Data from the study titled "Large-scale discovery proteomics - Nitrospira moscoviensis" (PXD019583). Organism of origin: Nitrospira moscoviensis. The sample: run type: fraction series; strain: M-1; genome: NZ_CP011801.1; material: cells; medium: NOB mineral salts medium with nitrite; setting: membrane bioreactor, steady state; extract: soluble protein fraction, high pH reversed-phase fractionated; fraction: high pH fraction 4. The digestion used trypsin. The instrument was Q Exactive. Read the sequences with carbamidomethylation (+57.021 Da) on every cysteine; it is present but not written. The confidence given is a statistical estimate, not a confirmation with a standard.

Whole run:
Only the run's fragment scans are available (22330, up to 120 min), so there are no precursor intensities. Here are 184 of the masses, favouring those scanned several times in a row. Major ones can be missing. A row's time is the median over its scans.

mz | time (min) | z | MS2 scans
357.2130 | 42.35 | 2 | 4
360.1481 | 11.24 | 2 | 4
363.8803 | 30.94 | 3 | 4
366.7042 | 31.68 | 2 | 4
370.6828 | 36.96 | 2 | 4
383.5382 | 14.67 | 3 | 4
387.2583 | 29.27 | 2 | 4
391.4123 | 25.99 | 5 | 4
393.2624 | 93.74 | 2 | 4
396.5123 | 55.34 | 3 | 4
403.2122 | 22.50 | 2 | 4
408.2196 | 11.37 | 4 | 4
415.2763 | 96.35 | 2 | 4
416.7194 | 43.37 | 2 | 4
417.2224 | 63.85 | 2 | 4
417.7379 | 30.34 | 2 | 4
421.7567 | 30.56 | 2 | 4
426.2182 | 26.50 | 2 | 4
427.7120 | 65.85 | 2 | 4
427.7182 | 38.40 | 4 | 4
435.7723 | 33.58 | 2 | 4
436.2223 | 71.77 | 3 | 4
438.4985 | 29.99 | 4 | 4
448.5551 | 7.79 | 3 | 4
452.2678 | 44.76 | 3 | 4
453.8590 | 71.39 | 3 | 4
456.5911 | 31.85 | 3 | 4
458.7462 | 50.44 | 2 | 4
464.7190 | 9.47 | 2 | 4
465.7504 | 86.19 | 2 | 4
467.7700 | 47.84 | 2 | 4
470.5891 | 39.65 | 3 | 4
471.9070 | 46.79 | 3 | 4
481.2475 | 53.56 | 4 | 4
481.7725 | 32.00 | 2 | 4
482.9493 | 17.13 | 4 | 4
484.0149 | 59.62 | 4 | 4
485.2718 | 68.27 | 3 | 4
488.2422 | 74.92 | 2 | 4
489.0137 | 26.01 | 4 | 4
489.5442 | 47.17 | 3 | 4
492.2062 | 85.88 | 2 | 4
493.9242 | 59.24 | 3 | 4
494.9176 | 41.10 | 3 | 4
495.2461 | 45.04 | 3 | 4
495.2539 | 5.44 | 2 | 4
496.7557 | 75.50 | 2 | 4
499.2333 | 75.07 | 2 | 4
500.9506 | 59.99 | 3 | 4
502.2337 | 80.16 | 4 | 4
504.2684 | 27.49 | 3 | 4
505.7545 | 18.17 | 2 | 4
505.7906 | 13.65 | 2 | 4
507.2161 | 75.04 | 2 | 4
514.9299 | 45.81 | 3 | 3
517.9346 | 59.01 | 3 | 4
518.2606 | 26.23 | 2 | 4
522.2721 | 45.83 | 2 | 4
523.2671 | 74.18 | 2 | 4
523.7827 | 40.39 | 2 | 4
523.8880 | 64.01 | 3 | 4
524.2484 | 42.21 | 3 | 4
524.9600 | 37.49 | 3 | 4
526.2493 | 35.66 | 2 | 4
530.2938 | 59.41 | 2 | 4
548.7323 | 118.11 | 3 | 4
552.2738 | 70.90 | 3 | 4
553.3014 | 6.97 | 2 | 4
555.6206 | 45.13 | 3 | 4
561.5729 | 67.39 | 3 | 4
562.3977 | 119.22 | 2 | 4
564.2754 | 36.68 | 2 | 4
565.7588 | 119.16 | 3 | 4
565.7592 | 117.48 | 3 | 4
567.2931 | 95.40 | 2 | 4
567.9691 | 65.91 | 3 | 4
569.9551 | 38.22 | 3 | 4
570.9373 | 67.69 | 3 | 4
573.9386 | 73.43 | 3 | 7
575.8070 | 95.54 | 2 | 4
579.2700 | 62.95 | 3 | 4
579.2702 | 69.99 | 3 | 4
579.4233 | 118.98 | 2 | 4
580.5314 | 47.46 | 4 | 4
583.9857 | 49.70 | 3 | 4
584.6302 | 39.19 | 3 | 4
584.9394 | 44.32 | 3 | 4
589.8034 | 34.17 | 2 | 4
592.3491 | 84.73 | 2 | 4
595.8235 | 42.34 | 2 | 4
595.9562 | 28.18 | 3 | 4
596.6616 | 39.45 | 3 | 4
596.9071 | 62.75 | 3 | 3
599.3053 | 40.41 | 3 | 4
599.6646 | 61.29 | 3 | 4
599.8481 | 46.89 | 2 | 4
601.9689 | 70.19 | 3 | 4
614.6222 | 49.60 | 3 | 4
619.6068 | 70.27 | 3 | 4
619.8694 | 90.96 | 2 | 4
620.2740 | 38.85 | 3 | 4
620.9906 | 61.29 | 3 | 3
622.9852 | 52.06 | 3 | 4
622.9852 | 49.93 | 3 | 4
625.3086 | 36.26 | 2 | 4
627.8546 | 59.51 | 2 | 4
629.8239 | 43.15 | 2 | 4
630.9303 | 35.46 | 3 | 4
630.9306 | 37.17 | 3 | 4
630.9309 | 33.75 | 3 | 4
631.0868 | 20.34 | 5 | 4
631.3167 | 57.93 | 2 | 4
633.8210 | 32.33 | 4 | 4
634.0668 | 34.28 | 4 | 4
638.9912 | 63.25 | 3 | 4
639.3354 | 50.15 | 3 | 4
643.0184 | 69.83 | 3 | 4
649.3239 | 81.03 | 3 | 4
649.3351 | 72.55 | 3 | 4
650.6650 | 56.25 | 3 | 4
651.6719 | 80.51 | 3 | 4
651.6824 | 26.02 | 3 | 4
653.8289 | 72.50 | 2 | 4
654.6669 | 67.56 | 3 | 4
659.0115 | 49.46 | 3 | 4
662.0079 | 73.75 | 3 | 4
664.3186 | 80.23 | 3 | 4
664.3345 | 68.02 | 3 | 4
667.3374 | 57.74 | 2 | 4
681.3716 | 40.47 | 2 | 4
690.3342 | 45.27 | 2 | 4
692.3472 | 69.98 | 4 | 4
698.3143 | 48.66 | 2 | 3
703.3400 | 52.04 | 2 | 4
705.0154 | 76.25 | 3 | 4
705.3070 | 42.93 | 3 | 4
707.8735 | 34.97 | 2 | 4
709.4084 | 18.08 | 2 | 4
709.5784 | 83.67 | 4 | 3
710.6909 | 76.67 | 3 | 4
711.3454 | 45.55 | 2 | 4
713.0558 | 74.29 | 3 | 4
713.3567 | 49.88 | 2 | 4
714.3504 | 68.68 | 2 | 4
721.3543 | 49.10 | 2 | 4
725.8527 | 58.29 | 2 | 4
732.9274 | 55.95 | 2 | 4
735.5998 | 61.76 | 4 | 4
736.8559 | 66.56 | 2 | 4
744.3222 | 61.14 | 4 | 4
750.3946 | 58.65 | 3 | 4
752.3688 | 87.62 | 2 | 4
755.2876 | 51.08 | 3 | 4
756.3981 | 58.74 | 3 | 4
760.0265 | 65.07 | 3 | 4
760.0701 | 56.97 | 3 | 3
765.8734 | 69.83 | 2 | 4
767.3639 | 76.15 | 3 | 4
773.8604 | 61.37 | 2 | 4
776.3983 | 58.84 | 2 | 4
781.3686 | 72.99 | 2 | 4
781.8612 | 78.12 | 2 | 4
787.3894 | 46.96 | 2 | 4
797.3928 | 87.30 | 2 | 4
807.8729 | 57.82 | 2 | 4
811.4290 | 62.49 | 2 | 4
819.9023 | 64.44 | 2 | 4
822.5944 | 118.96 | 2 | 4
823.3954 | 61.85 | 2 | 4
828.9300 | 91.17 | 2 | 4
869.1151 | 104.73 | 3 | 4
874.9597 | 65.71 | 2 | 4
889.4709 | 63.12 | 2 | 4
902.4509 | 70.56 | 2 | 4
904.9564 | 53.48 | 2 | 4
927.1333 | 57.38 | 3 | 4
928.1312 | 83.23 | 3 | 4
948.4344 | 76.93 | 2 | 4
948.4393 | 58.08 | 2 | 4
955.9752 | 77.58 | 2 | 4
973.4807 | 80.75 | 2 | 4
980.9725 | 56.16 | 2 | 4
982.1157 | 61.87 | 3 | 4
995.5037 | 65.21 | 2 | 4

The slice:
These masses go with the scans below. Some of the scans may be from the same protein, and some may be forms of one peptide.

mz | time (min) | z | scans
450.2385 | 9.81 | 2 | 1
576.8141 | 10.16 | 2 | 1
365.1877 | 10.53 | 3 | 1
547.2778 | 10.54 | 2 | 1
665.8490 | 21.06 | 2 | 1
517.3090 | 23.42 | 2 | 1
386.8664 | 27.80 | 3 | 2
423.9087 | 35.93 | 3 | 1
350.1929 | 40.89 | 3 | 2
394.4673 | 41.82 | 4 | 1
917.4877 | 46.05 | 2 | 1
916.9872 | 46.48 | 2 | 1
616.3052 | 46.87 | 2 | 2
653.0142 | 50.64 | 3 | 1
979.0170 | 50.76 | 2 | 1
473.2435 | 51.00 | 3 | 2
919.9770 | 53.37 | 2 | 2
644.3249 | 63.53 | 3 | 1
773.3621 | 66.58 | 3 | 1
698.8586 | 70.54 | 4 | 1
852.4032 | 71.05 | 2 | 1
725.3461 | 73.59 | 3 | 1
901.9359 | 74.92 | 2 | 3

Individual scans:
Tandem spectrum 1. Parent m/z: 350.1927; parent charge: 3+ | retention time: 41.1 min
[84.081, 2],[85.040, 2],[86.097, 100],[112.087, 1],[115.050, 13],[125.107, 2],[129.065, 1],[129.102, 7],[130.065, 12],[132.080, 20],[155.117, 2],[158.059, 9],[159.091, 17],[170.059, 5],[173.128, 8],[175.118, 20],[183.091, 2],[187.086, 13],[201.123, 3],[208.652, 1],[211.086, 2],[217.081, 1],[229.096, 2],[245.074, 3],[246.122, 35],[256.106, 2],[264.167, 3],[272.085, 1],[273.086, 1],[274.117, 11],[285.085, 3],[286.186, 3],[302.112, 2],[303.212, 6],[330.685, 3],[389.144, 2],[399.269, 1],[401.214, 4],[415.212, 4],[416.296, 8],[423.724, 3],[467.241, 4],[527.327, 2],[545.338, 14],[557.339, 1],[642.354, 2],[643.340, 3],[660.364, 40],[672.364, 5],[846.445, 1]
Potential peptides: no confident match

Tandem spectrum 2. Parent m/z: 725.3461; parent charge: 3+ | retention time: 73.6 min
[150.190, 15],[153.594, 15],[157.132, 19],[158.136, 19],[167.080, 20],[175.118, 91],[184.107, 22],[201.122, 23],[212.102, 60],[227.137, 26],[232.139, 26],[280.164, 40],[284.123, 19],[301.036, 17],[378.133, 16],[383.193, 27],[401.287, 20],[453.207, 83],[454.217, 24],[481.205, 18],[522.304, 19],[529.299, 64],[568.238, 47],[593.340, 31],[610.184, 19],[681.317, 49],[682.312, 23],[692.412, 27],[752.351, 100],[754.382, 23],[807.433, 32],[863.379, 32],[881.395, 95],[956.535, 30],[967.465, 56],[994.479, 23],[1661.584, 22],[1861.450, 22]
Potential peptides:
  GLTIHAVDCPNLEALDYDR isolated at M+2: 55%
  GLTIHAVDCPN[Deamidated]LEALDYDR isolated at M+1: 40%
Assignments, assuming the first: y1 (175.118), int(PN-CO) (184.107), int(PN) (212.102), y3 (453.207), b5 (522.304), y4 (568.238), b6 (593.340), y5 (681.317), b7 (692.412), y6 (752.351), b8 (807.433), y7-H2O (863.379), y7 (881.395), b9 (967.465), y8 (994.479)

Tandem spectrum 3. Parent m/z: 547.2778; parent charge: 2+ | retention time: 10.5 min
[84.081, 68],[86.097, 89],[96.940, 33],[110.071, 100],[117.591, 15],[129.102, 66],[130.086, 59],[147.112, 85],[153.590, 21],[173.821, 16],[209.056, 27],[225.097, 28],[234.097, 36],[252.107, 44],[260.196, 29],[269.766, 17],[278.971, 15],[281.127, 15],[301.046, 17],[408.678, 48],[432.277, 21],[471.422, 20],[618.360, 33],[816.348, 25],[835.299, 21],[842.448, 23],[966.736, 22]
Potential peptides:
  GGHSHWATIK: 99%
Assignments: imm. K-NH3 (84.081), imm. L/I (86.097), imm. H (110.071), y1-H2O (129.102), y1-NH3 (130.086), y1 (147.112), int(HS) (225.097), b3-H2O (234.097), b3 (252.107), y2 (260.196), b8-H2O^2 (408.678), y4 (432.277), y5 (618.360), b8-H2O (816.348), y7 (842.448)

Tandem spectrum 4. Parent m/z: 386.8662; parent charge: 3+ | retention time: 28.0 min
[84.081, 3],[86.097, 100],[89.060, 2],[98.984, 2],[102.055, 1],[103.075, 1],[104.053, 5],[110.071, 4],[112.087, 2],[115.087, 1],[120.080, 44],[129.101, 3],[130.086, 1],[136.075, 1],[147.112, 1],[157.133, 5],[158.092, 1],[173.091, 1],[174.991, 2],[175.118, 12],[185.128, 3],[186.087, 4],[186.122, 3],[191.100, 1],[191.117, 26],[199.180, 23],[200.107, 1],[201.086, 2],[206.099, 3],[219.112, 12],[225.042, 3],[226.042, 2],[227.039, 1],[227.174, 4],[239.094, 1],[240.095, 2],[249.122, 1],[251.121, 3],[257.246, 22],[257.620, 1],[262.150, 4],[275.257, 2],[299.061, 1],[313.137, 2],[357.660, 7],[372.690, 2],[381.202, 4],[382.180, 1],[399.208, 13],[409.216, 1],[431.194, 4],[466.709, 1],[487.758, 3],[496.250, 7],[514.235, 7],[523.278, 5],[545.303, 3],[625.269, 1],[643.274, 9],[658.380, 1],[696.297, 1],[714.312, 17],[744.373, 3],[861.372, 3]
Potential peptides:
  IIAFAEDHSR: 99%
Assignments: imm. L/I (86.097), imm. E (102.055), imm. H (110.071), imm. R-NH3 (112.087), imm. F (120.080), int(IA-CO) (157.133), y1-NH3 (158.092), int(AE-CO) (173.091), y1 (175.118), int(IA) (185.128), y3-H2O^2 (191.100), int(AF-CO) (191.117), a2 (199.180), y3^2 (200.107), int(AE) (201.086), int(AF) (219.112), b2 (227.174), y4^2 (257.620), y2 (262.150), y5-H2O^2 (313.137), y6^2 (357.660), y3-NH3 (382.180), y3 (399.208), y7^2 (431.194), y8^2 (466.709), y4 (514.235), y5-H2O (625.269), y5 (643.274), y6-H2O (696.297), y6 (714.312), y7 (861.372)

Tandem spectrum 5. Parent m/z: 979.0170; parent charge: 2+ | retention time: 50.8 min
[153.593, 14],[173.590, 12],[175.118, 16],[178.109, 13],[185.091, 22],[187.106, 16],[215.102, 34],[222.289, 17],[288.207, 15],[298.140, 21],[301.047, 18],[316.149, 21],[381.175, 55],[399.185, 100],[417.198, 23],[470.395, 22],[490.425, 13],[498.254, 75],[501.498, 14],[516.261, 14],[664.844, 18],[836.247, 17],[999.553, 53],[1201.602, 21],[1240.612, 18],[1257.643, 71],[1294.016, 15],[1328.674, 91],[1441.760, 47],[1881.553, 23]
Potential peptides:
  DVTTVIAGNSPGKLETAQR: 90%
Assignments: y1 (175.118), int(SP) (185.091), a2 (187.106), b2 (215.102), b3-H2O (298.140), b3 (316.149), b4-H2O (399.185), b4 (417.198), b5-H2O (498.254), b5 (516.261), y13^2 (664.844), y9 (999.553), y12-NH3 (1240.612), y12 (1257.643), y13 (1328.674), y14 (1441.760)

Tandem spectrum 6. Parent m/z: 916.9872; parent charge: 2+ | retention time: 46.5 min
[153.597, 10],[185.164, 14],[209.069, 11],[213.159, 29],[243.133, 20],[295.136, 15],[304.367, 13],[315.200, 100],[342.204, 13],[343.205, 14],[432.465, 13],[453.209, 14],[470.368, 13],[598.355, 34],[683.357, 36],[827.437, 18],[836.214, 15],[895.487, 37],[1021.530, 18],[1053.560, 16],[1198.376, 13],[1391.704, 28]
Potential peptides:
  LVAPSPGGTSAPAEPSVPAK: 90%
Assignments: a2 (185.164), b2 (213.159), y3 (315.200), y6 (598.355), y15^2 (683.357), y9 (895.487), y11 (1053.560)

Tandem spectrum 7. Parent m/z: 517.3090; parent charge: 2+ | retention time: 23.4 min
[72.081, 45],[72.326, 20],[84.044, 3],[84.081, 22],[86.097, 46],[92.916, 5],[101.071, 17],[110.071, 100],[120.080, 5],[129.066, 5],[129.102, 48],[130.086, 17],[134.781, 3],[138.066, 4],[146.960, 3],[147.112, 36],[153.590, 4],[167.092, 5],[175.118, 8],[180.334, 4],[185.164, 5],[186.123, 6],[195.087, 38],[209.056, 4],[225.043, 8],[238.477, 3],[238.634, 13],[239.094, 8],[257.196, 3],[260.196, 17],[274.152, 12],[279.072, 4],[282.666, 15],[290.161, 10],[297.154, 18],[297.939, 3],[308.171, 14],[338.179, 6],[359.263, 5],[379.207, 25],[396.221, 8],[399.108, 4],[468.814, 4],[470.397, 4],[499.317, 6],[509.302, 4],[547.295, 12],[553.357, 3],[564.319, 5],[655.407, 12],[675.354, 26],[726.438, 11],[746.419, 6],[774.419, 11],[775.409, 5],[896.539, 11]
Potential peptides:
  HGLAPAQVLK: 99%
Assignments: imm. V (72.081), imm. Q-NH3 (84.044), imm. K-NH3 (84.081), imm. L/I (86.097), imm. Q (101.071), imm. H (110.071), y1-H2O (129.102), y1-NH3 (130.086), y1 (147.112), a2 (167.092), b2 (195.087), b5^2 (238.634), y2 (260.196), b6^2 (274.152), b3-H2O (290.161), int(PAQ) (297.154), b3 (308.171), b7^2 (338.179), y3 (359.263), b4 (379.207), int(PAQV) (396.221), int(PAQVL) (509.302), b6 (547.295), y6 (655.407), b7 (675.354), y7 (726.438), b8 (774.419), y9 (896.539)

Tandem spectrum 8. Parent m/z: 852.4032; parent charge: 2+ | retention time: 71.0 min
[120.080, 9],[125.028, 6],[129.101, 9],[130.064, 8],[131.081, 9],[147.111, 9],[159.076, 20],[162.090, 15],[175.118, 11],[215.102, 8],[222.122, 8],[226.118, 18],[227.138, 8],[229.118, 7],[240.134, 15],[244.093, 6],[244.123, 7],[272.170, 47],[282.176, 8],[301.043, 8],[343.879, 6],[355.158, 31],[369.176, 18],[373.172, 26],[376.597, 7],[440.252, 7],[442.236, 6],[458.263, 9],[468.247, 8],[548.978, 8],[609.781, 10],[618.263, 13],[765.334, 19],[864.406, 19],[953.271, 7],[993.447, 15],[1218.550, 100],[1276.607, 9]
Potential peptides:
  GTVDLPQEVFGCEPR: 99%
Assignments: imm. F (120.080), a2 (131.081), b2 (159.076), y1 (175.118), int(VD) (215.102), int(PQ) (226.118), int(DL) (229.118), b3-H2O (240.134), y2 (272.170), b4-H2O (355.158), b4 (373.172), b5-H2O (468.247), y10^2 (609.781), y5 (618.263), y6 (765.334), y7 (864.406), y8 (993.447), y10 (1218.550)

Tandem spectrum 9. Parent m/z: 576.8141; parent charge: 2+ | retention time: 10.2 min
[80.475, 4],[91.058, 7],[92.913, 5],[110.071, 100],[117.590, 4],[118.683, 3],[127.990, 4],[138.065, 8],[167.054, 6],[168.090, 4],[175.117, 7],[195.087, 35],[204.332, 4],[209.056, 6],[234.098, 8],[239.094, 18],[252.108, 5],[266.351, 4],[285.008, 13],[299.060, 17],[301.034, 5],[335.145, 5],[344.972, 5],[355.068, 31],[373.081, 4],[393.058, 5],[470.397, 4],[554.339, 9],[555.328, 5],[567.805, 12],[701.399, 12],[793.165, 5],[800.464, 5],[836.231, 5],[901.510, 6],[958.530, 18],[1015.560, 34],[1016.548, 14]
Potential peptides:
  HGGTVFGPKPR: 99%
Assignments: imm. H (110.071), y1 (175.117), b2 (195.087), b3-H2O (234.098), b3 (252.108), b4-H2O (335.145), y5 (554.339), precursor-H2O^2 (567.805), y6 (701.399), y7 (800.464), y8 (901.510), y9 (958.530), y10 (1015.560)

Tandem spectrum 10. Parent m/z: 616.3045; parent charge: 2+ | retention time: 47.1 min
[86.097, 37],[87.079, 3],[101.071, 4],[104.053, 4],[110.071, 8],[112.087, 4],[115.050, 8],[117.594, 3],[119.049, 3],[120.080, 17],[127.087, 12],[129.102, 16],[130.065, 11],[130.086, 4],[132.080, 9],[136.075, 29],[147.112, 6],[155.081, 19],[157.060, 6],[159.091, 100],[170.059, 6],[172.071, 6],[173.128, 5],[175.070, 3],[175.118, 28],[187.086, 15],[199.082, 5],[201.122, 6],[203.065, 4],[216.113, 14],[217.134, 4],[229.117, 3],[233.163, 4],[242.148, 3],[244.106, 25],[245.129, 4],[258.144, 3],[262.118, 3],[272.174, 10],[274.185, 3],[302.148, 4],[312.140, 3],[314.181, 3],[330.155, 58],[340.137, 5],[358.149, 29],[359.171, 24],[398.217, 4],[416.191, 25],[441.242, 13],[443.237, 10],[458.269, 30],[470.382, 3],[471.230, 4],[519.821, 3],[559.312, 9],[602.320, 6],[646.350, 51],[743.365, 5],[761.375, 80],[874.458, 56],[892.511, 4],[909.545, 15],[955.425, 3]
Potential peptides:
  GGGWIDSTPSVR: 99%
Assignments: imm. L/I (86.097), imm. R-NH3 (112.087), b2 (115.050), imm. W (159.091), b3 (172.071), int(DS-CO) (175.070), y1 (175.118), int(ID-CO) (201.122), int(DS) (203.065), int(GW-CO) (216.113), int(ID) (229.117), int(GW) (244.106), y2 (274.185), a4 (330.155), b4-H2O (340.137), b4 (358.149), y4-NH3 (441.242), a5 (443.237), y4 (458.269), b5 (471.230), y5 (559.312), y6 (646.350), y7-H2O (743.365), y7 (761.375), y8 (874.458)

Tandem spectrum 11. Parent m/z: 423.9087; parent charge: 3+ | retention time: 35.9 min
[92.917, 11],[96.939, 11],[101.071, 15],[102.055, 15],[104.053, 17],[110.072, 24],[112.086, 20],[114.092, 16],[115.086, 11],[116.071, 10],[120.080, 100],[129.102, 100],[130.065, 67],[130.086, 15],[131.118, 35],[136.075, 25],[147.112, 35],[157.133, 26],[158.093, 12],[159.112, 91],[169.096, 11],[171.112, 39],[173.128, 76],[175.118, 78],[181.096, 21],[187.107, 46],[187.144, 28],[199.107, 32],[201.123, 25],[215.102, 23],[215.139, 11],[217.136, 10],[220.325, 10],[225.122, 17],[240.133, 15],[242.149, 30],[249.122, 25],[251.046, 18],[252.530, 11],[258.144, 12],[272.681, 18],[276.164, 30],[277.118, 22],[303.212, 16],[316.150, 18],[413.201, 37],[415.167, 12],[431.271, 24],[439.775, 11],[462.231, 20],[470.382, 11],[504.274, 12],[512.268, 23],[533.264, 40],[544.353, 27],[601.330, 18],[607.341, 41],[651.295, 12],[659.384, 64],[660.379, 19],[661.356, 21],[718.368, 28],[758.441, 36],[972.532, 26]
Potential peptides:
  PTVDVVDLQKR: 99%
Assignments: imm. Q (101.071), imm. R-NH3 (112.086), y1-NH3 (158.093), a2 (171.112), y1 (175.118), b2-H2O (181.096), b2 (199.107), y4^2 (272.681), y2 (303.212), int(TVD) (316.150), b4 (413.201), y3 (431.271), b5 (512.268), y4 (544.353), y5 (659.384), y6 (758.441)

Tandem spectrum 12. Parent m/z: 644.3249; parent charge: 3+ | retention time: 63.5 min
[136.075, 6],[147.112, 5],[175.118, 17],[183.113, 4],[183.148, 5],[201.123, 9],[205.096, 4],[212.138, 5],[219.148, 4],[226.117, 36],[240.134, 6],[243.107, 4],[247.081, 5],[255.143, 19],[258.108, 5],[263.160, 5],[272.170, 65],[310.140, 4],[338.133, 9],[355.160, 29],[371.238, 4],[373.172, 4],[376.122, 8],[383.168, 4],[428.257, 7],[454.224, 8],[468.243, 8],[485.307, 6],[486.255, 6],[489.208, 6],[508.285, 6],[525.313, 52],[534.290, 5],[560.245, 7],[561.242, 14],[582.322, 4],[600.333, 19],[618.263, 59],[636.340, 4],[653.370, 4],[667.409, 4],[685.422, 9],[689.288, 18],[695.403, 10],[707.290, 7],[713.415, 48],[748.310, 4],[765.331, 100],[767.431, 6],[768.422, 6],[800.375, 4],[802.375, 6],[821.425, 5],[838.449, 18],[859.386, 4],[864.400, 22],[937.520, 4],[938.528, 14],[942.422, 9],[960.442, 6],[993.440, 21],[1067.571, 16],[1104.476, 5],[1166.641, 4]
Relative to scan 8, the neutral mass is about 227.16 Da heavier. Recurring here: scan 8's y1, y2, y5, y6, y7 and y8. Moved by the same mass: that scan's b4 to 600.333 (b6 here).
Potential peptides:
  KVGTVDLPQEVFGCEPR: 99%
Assignments: y1 (175.118), int(TV-H2O) (183.113), int(TV) (201.123), int(FG) (205.096), int(PQ) (226.117), y2-NH3 (255.143), int(QE) (258.108), y2 (272.170), int(PQE) (355.160), int(GTVD) (373.172), y6^2 (383.168), int(DLPQ) (454.224), int(LPQE) (468.243), b5 (485.307), b10^2 (534.290), y4 (561.242), b6-H2O (582.322), b6 (600.333), y5 (618.263), a7 (685.422), b7-H2O (695.403), b7 (713.415), y6-NH3 (748.310), y6 (765.331), y7 (864.400), b9 (938.528), y8 (993.440), b10 (1067.571), y9-NH3 (1104.476), b11 (1166.641)

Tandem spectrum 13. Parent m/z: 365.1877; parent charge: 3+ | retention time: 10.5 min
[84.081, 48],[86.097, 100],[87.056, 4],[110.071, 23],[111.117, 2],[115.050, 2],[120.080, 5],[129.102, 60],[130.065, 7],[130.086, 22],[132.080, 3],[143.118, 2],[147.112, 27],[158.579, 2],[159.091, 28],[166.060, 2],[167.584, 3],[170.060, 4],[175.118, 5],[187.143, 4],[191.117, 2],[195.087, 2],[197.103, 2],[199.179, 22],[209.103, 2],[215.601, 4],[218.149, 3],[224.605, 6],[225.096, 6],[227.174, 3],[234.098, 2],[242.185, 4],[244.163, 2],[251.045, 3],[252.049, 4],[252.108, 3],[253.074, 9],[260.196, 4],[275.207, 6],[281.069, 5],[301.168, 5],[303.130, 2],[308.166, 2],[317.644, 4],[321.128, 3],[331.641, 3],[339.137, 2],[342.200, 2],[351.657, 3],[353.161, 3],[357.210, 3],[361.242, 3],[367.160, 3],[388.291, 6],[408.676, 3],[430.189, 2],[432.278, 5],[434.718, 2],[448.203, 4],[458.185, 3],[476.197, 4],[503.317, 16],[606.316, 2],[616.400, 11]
The same neutral mass as scan 3, in a different charge state and at about the same time. Recurring here: scan 3's b3, y1, y2 and y4.
Potential peptides:
  GGHSHWATIK: 99%
Assignments: imm. K-NH3 (84.081), imm. L/I (86.097), a2 (87.056), imm. H (110.071), b2 (115.050), y1-H2O (129.102), y1-NH3 (130.086), y1 (147.112), imm. W (159.091), int(GH) (195.087), int(HS-CO) (197.103), int(HS) (225.096), b3-H2O (234.098), y2-H2O (242.185), b3 (252.108), y2 (260.196), y5-NH3^2 (301.168), b4-H2O (321.128), b6^2 (331.641), b4 (339.137), y3 (361.242), b7^2 (367.160), b8-H2O^2 (408.676), y4 (432.278), a5 (448.203), b5-H2O (458.185), b5 (476.197)

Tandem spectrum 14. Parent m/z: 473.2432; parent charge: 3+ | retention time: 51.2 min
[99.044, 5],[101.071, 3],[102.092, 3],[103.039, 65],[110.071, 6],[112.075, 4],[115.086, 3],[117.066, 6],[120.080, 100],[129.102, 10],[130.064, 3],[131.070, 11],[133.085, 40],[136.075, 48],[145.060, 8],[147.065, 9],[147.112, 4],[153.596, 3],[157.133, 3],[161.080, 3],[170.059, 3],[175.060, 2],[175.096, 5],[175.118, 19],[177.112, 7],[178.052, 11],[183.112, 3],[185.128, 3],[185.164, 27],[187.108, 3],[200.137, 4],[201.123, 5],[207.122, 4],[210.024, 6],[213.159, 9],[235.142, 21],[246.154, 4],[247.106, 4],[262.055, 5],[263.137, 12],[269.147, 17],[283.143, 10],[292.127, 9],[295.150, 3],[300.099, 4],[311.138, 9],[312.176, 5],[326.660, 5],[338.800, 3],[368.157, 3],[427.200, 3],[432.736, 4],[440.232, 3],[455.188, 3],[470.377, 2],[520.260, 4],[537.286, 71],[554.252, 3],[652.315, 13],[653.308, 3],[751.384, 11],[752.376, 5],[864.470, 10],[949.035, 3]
Potential peptides:
  SGFYVIVDPQHR: 99%
Assignments: imm. Q (101.071), imm. H (110.071), a2 (117.066), imm. F (120.080), imm. Y (136.075), b2 (145.060), y1 (175.118), int(VI-CO) (185.164), int(VI) (213.159), int(YV-CO) (235.142), int(YV) (263.137), y4^2 (269.147), int(FY-CO) (283.143), b3 (292.127), y2-NH3 (295.150), int(FY) (311.138), y2 (312.176), y5^2 (326.660), int(GFY) (368.157), y7^2 (432.736), y3 (440.232), b4 (455.188), y4-NH3 (520.260), y4 (537.286), b5 (554.252), y5 (652.315), y6 (751.384), y7 (864.470)

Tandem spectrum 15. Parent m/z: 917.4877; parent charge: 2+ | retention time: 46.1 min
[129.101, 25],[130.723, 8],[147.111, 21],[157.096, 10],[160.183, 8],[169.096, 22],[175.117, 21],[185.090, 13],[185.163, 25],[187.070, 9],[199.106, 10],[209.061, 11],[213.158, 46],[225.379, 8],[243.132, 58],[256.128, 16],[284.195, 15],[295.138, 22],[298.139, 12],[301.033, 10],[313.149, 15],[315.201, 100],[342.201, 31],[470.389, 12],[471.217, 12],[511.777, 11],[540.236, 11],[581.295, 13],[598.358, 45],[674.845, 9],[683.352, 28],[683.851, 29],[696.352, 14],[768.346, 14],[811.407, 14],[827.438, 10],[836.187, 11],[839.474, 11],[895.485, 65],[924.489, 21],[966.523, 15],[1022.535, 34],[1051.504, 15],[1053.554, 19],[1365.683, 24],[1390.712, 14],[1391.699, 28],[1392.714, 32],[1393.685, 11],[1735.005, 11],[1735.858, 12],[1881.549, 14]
Potential peptides:
  LVAPSPGGTSAPAEPSVPAK isolated at M+1: 90%
Assignments: y1-H2O (129.101), y1 (147.111), a2 (185.163), b2 (213.158), int(APS) (256.128), b3 (284.195), int(PAE) (298.139), int(PGGT) (313.149), y3 (315.201), int(PGGTSA) (471.217), y6 (598.358), y15-NH3^2 (674.845), y15^2 (683.352), y15^2 13C (683.851), y9 (895.485), y10 (966.523), y11 (1053.554), y15 (1365.683)

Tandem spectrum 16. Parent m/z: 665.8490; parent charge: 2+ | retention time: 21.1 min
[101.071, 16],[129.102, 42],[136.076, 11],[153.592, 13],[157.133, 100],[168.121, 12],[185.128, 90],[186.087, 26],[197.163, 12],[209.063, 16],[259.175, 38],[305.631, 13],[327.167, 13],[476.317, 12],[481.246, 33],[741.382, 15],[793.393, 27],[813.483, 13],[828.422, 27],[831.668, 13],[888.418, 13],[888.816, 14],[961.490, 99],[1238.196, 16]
Potential peptides:
  AIGQPAGTSVSSGAK: 60%
Assignments: imm. Q (101.071), y1-H2O (129.102), a2 (157.133), b2 (185.128), int(GQ) (186.087), int(PAGT) (327.167), y11^2 (481.246), y9 (793.393), y11 (961.490)

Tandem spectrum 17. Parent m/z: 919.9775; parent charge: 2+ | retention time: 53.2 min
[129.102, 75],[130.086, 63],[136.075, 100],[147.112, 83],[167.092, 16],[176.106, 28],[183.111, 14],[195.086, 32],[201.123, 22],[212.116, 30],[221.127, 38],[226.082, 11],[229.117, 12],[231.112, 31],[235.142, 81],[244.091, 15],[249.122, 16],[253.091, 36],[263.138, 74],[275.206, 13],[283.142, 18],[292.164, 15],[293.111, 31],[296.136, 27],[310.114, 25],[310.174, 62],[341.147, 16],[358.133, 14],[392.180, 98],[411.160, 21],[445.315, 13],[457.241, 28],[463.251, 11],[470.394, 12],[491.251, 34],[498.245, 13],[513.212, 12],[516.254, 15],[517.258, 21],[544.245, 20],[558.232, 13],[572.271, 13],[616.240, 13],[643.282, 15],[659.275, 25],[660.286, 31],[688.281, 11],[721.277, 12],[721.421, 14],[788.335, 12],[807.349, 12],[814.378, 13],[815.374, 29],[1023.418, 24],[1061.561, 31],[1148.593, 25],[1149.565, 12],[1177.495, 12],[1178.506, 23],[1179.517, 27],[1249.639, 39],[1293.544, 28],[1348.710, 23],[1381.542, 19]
Potential peptides:
  VYEVVTSPQDFEAVKK: 99%
Assignments: y1-H2O (129.102), y1-NH3 (130.086), imm. Y (136.075), y1 (147.112), a2 (235.142), b2 (263.138), y2 (275.206), int(PQD) (341.147), b3 (392.180), y4 (445.315), a4 (463.251), b4 (491.251), y6 (721.421), y9 (1061.561), y10 (1148.593), y11 (1249.639), y12 (1348.710)

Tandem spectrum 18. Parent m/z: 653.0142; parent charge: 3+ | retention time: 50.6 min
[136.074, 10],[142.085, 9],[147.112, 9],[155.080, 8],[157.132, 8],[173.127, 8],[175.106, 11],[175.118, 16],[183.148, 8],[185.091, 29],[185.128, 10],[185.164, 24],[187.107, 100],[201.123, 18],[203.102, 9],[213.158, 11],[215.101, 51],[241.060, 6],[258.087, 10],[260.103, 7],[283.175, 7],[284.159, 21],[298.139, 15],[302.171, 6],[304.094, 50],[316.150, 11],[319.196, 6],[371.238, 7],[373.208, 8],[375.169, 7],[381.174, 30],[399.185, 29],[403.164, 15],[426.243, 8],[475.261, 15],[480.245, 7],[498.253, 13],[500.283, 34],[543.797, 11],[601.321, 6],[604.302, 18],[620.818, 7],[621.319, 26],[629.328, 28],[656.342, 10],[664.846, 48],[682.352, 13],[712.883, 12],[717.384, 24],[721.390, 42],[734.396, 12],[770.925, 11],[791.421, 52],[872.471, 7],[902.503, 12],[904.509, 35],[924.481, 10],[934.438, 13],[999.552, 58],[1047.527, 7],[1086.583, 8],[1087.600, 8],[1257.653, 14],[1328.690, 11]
Same neutral mass as scan 5, at another charge and at about the same time. Shared peaks include scan 5's b2, b3, y1, y9, y12, y13 and y13^2.
Potential peptides:
  DVTTVIAGNSPGKLETAQR: 99%
Assignments: int(PG) (155.080), int(IA-CO) (157.132), int(VT-CO) (173.127), int(TT-CO) (175.106), y1 (175.118), int(SP) (185.091), int(IA) (185.128), int(VI-CO) (185.164), a2 (187.107), int(VT) (201.123), int(TT) (203.102), int(VI) (213.158), b2 (215.101), int(PGK) (283.175), int(VTT-H2O) (284.159), b3-H2O (298.139), int(VTT) (302.171), b3 (316.150), b4-H2O (399.185), y4 (475.261), b5-H2O (498.253), y9^2 (500.283), y10^2 (543.797), y5 (604.302), y12-NH3^2 (620.818), y12^2 (629.328), y13-NH3^2 (656.342), y13^2 (664.846), y14-NH3^2 (712.883), y6 (717.384), y14^2 (721.390), y15^2 (770.925), y8 (902.503), y9 (999.552), y10 (1086.583), y12 (1257.653), y13 (1328.690)
Apparently also in the isolation window: DGMVIGLGTGSTAK, charge 2, m/z 653.84; its peaks: y1 (147.112), b3 (304.094), y3 (319.196), b4 (403.164), y7 (621.319), y9 (791.421), y10 (904.509)

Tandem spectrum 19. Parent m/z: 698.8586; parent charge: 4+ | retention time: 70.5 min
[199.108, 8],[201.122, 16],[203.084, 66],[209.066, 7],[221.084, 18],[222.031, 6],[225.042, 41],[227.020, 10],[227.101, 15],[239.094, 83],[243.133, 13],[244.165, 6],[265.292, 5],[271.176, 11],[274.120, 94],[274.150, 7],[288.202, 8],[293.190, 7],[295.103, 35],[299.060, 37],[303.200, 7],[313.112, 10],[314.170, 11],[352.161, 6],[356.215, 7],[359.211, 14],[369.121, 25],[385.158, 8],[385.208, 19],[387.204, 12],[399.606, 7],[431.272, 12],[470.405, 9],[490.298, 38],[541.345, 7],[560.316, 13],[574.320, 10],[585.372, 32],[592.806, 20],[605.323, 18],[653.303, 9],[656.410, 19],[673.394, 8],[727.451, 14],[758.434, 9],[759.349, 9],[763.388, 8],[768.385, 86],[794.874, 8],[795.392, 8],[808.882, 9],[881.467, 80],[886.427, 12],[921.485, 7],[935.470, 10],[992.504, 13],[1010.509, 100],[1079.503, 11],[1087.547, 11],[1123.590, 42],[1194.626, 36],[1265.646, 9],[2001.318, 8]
Potential peptides: no reliable match

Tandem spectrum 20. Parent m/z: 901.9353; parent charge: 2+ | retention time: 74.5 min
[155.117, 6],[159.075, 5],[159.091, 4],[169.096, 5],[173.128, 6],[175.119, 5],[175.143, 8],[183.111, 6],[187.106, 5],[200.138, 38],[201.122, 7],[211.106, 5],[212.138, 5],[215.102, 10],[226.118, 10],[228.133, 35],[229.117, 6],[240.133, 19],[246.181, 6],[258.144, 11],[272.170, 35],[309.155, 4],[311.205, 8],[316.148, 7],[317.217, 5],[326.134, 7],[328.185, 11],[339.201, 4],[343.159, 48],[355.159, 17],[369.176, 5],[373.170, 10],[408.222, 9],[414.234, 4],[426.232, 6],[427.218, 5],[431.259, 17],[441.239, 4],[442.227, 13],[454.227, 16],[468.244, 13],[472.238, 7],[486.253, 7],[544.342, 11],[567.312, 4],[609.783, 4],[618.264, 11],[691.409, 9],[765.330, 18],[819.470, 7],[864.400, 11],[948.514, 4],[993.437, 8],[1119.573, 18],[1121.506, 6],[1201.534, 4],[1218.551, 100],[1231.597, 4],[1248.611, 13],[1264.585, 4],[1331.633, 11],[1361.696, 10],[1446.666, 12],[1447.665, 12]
Compared with scan 8, the neutral mass is about 99.06 Da heavier. Recurring here: scan 8's y1, y2, y5, y6, y7, y8, y10 and y10^2. Moved by the same mass: that scan's b2 to 258.144 (b3 here), b4 to 472.238 (b5 here).
Potential peptides:
  VGTVDLPQEVFGCEPR: 98%
Assignments: y1 (175.119), b3-H2O (240.133), b3 (258.144), y2 (272.170), int(TVD) (316.148), int(VDL) (328.185), b4-H2O (339.201), int(PQE) (355.159), int(GTVD) (373.170), b5-H2O (454.227), int(LPQE) (468.244), b5 (472.238), b6-H2O (567.312), y10^2 (609.783), y5 (618.264), y6 (765.330), y7 (864.400), y8 (993.437), y9 (1121.506), y10-NH3 (1201.534), y10 (1218.551), y11 (1331.633), y12 (1446.666), y12 13C (1447.665)

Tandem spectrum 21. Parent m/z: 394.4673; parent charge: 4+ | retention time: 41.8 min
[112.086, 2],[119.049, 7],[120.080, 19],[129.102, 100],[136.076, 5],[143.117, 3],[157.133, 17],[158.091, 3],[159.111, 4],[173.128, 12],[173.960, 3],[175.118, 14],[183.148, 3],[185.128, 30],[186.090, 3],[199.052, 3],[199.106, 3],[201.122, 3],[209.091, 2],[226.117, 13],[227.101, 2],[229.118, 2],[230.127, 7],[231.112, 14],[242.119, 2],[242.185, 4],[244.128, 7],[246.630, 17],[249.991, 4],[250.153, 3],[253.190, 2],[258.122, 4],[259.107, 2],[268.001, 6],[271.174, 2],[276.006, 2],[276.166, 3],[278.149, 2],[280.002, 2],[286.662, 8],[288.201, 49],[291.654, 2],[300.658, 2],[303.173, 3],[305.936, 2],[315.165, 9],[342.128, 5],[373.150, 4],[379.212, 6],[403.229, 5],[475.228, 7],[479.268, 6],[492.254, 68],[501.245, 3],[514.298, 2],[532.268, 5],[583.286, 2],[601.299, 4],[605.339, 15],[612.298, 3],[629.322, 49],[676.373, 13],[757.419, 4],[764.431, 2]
Potential peptides:
  QFDKVSLKPEDLR: 99%
Assignments: imm. R-NH3 (112.086), imm. F (120.080), y1-NH3 (158.091), y1 (175.118), b2-H2O (258.122), b2-NH3 (259.107), y2-NH3 (271.174), y2 (288.201), b5-H2O^2 (300.658), y5^2 (315.165), int(PED) (342.128), b3-H2O (373.150), y6^2 (379.212), y3 (403.229), y8^2 (479.268), b4-H2O (501.245), y4 (532.268), b5-NH3 (601.299), y5-NH3 (612.298), y5 (629.322), y6 (757.419)

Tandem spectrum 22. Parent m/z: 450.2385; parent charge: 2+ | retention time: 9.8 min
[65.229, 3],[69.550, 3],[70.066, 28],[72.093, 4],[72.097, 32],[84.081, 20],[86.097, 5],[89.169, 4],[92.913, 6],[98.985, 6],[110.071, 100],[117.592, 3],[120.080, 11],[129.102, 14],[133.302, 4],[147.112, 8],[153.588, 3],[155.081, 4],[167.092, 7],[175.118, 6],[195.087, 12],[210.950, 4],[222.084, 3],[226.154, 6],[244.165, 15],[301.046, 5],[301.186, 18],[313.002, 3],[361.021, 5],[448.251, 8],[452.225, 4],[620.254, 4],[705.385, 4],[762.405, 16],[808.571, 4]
Relative to scan 9, the neutral mass is about 253.15 Da lighter. Shared peaks include scan 9's b2. Moved by the same mass: scan 9's y5 to 301.186 (y3 here), y6 to 448.251 (y4 here), y9 to 705.385 (y7 here), y10 to 762.405 (y8 here).
Potential peptides:
  HGGTVFGPK: 99%
Assignments: imm. P (70.066), imm. K-NH3 (84.081), imm. H (110.071), imm. F (120.080), y1-H2O (129.102), y1 (147.112), int(GP) (155.081), a2 (167.092), b2 (195.087), y2-H2O (226.154), y2 (244.165), y3 (301.186), y4 (448.251), b5 (452.225), y7 (705.385), y8 (762.405)

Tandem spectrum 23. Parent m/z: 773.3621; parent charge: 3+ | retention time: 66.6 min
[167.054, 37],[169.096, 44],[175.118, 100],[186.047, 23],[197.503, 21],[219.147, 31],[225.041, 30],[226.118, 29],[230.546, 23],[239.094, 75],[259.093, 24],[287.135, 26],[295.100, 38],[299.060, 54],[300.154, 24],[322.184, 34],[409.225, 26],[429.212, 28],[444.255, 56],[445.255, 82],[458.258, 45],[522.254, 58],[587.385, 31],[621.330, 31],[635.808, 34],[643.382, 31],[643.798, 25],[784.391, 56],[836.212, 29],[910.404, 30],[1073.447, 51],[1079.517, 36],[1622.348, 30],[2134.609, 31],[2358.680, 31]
Potential peptides: unassigned

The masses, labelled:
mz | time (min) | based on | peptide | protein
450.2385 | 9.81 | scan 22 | HGGTVFGPK | rplD
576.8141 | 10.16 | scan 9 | HGGTVFGPKPR | rplD
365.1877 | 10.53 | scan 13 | GGHSHWATIK | Probable transcriptional regulatory protein NITMOv2_0348 (A0A0K2G732)
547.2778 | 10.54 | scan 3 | GGHSHWATIK | Probable transcriptional regulatory protein NITMOv2_0348 (A0A0K2G732)
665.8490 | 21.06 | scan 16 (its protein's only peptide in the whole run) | AIGQPAGTSVSSGAK (uncertain) | Putative Lipoprotein, TraT related (A0A0K2GJR9), if the peptide is right (rests on one peptide)
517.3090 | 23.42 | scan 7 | HGLAPAQVLK | relA
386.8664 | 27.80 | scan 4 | IIAFAEDHSR | Putative 3-oxoacyl-(Acyl-carrier-protein) reductase (A0A0K2GI21)
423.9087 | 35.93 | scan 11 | PTVDVVDLQKR | rplD
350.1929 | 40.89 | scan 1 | unknown | -
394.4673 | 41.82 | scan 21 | QFDKVSLKPEDLR | hisD
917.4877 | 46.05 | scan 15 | LVAPSPGGTSAPAEPSVPAK isolated at M+1 | relA
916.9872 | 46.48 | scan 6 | LVAPSPGGTSAPAEPSVPAK | relA
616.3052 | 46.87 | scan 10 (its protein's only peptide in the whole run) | GGGWIDSTPSVR | Sulfatase-modifying factor enzyme-like domain-containing protein (A0A0K2GJ04) (rests on one peptide)
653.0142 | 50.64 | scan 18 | DVTTVIAGNSPGKLETAQR | Putative 3-oxoacyl-(Acyl-carrier-protein) reductase (A0A0K2GI21)
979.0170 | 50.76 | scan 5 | DVTTVIAGNSPGKLETAQR | Putative 3-oxoacyl-(Acyl-carrier-protein) reductase (A0A0K2GI21)
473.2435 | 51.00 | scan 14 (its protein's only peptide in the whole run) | SGFYVIVDPQHR | Uncharacterized protein (A0A0K2GFZ0) (rests on one peptide)
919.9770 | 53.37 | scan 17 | VYEVVTSPQDFEAVKK | Probable transcriptional regulatory protein NITMOv2_0348 (A0A0K2G732)
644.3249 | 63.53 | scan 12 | KVGTVDLPQEVFGCEPR | rplD
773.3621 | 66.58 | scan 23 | unknown | -
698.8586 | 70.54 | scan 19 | unknown | -
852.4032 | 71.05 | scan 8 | GTVDLPQEVFGCEPR | rplD
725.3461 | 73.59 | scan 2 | GLTIHAVDCPNLEALDYDR isolated at M+2 (uncertain) | relA
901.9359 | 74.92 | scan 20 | VGTVDLPQEVFGCEPR | rplD

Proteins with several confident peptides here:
- Scans 2, 6, 7 and 15: 3 peptides of GTP pyrophosphokinase (relA, A0A0K2GGB9). These scans cover residues 501-510, 547-566 and 610-628 of its 726 residues.
- Scans 3, 13 and 17: 2 peptides of Probable transcriptional regulatory protein NITMOv2_0348 (NITMOv2_0348, A0A0K2G732). These scans cover residues 2-11 and 169-184 of its 252 residues.
- Scans 4, 5 and 18: 2 peptides of Putative 3-oxoacyl-(Acyl-carrier-protein) reductase (NITMOv2_4239, A0A0K2GI21). These scans cover residues 30-48 and 72-81 of its 255 residues.
- Scans 8, 9, 11, 12, 20 and 22: 6 peptides of Large ribosomal subunit protein uL4 (rplD, A0A0K2G9L7). These scans cover residues 2-29 and 85-95 of its 207 residues.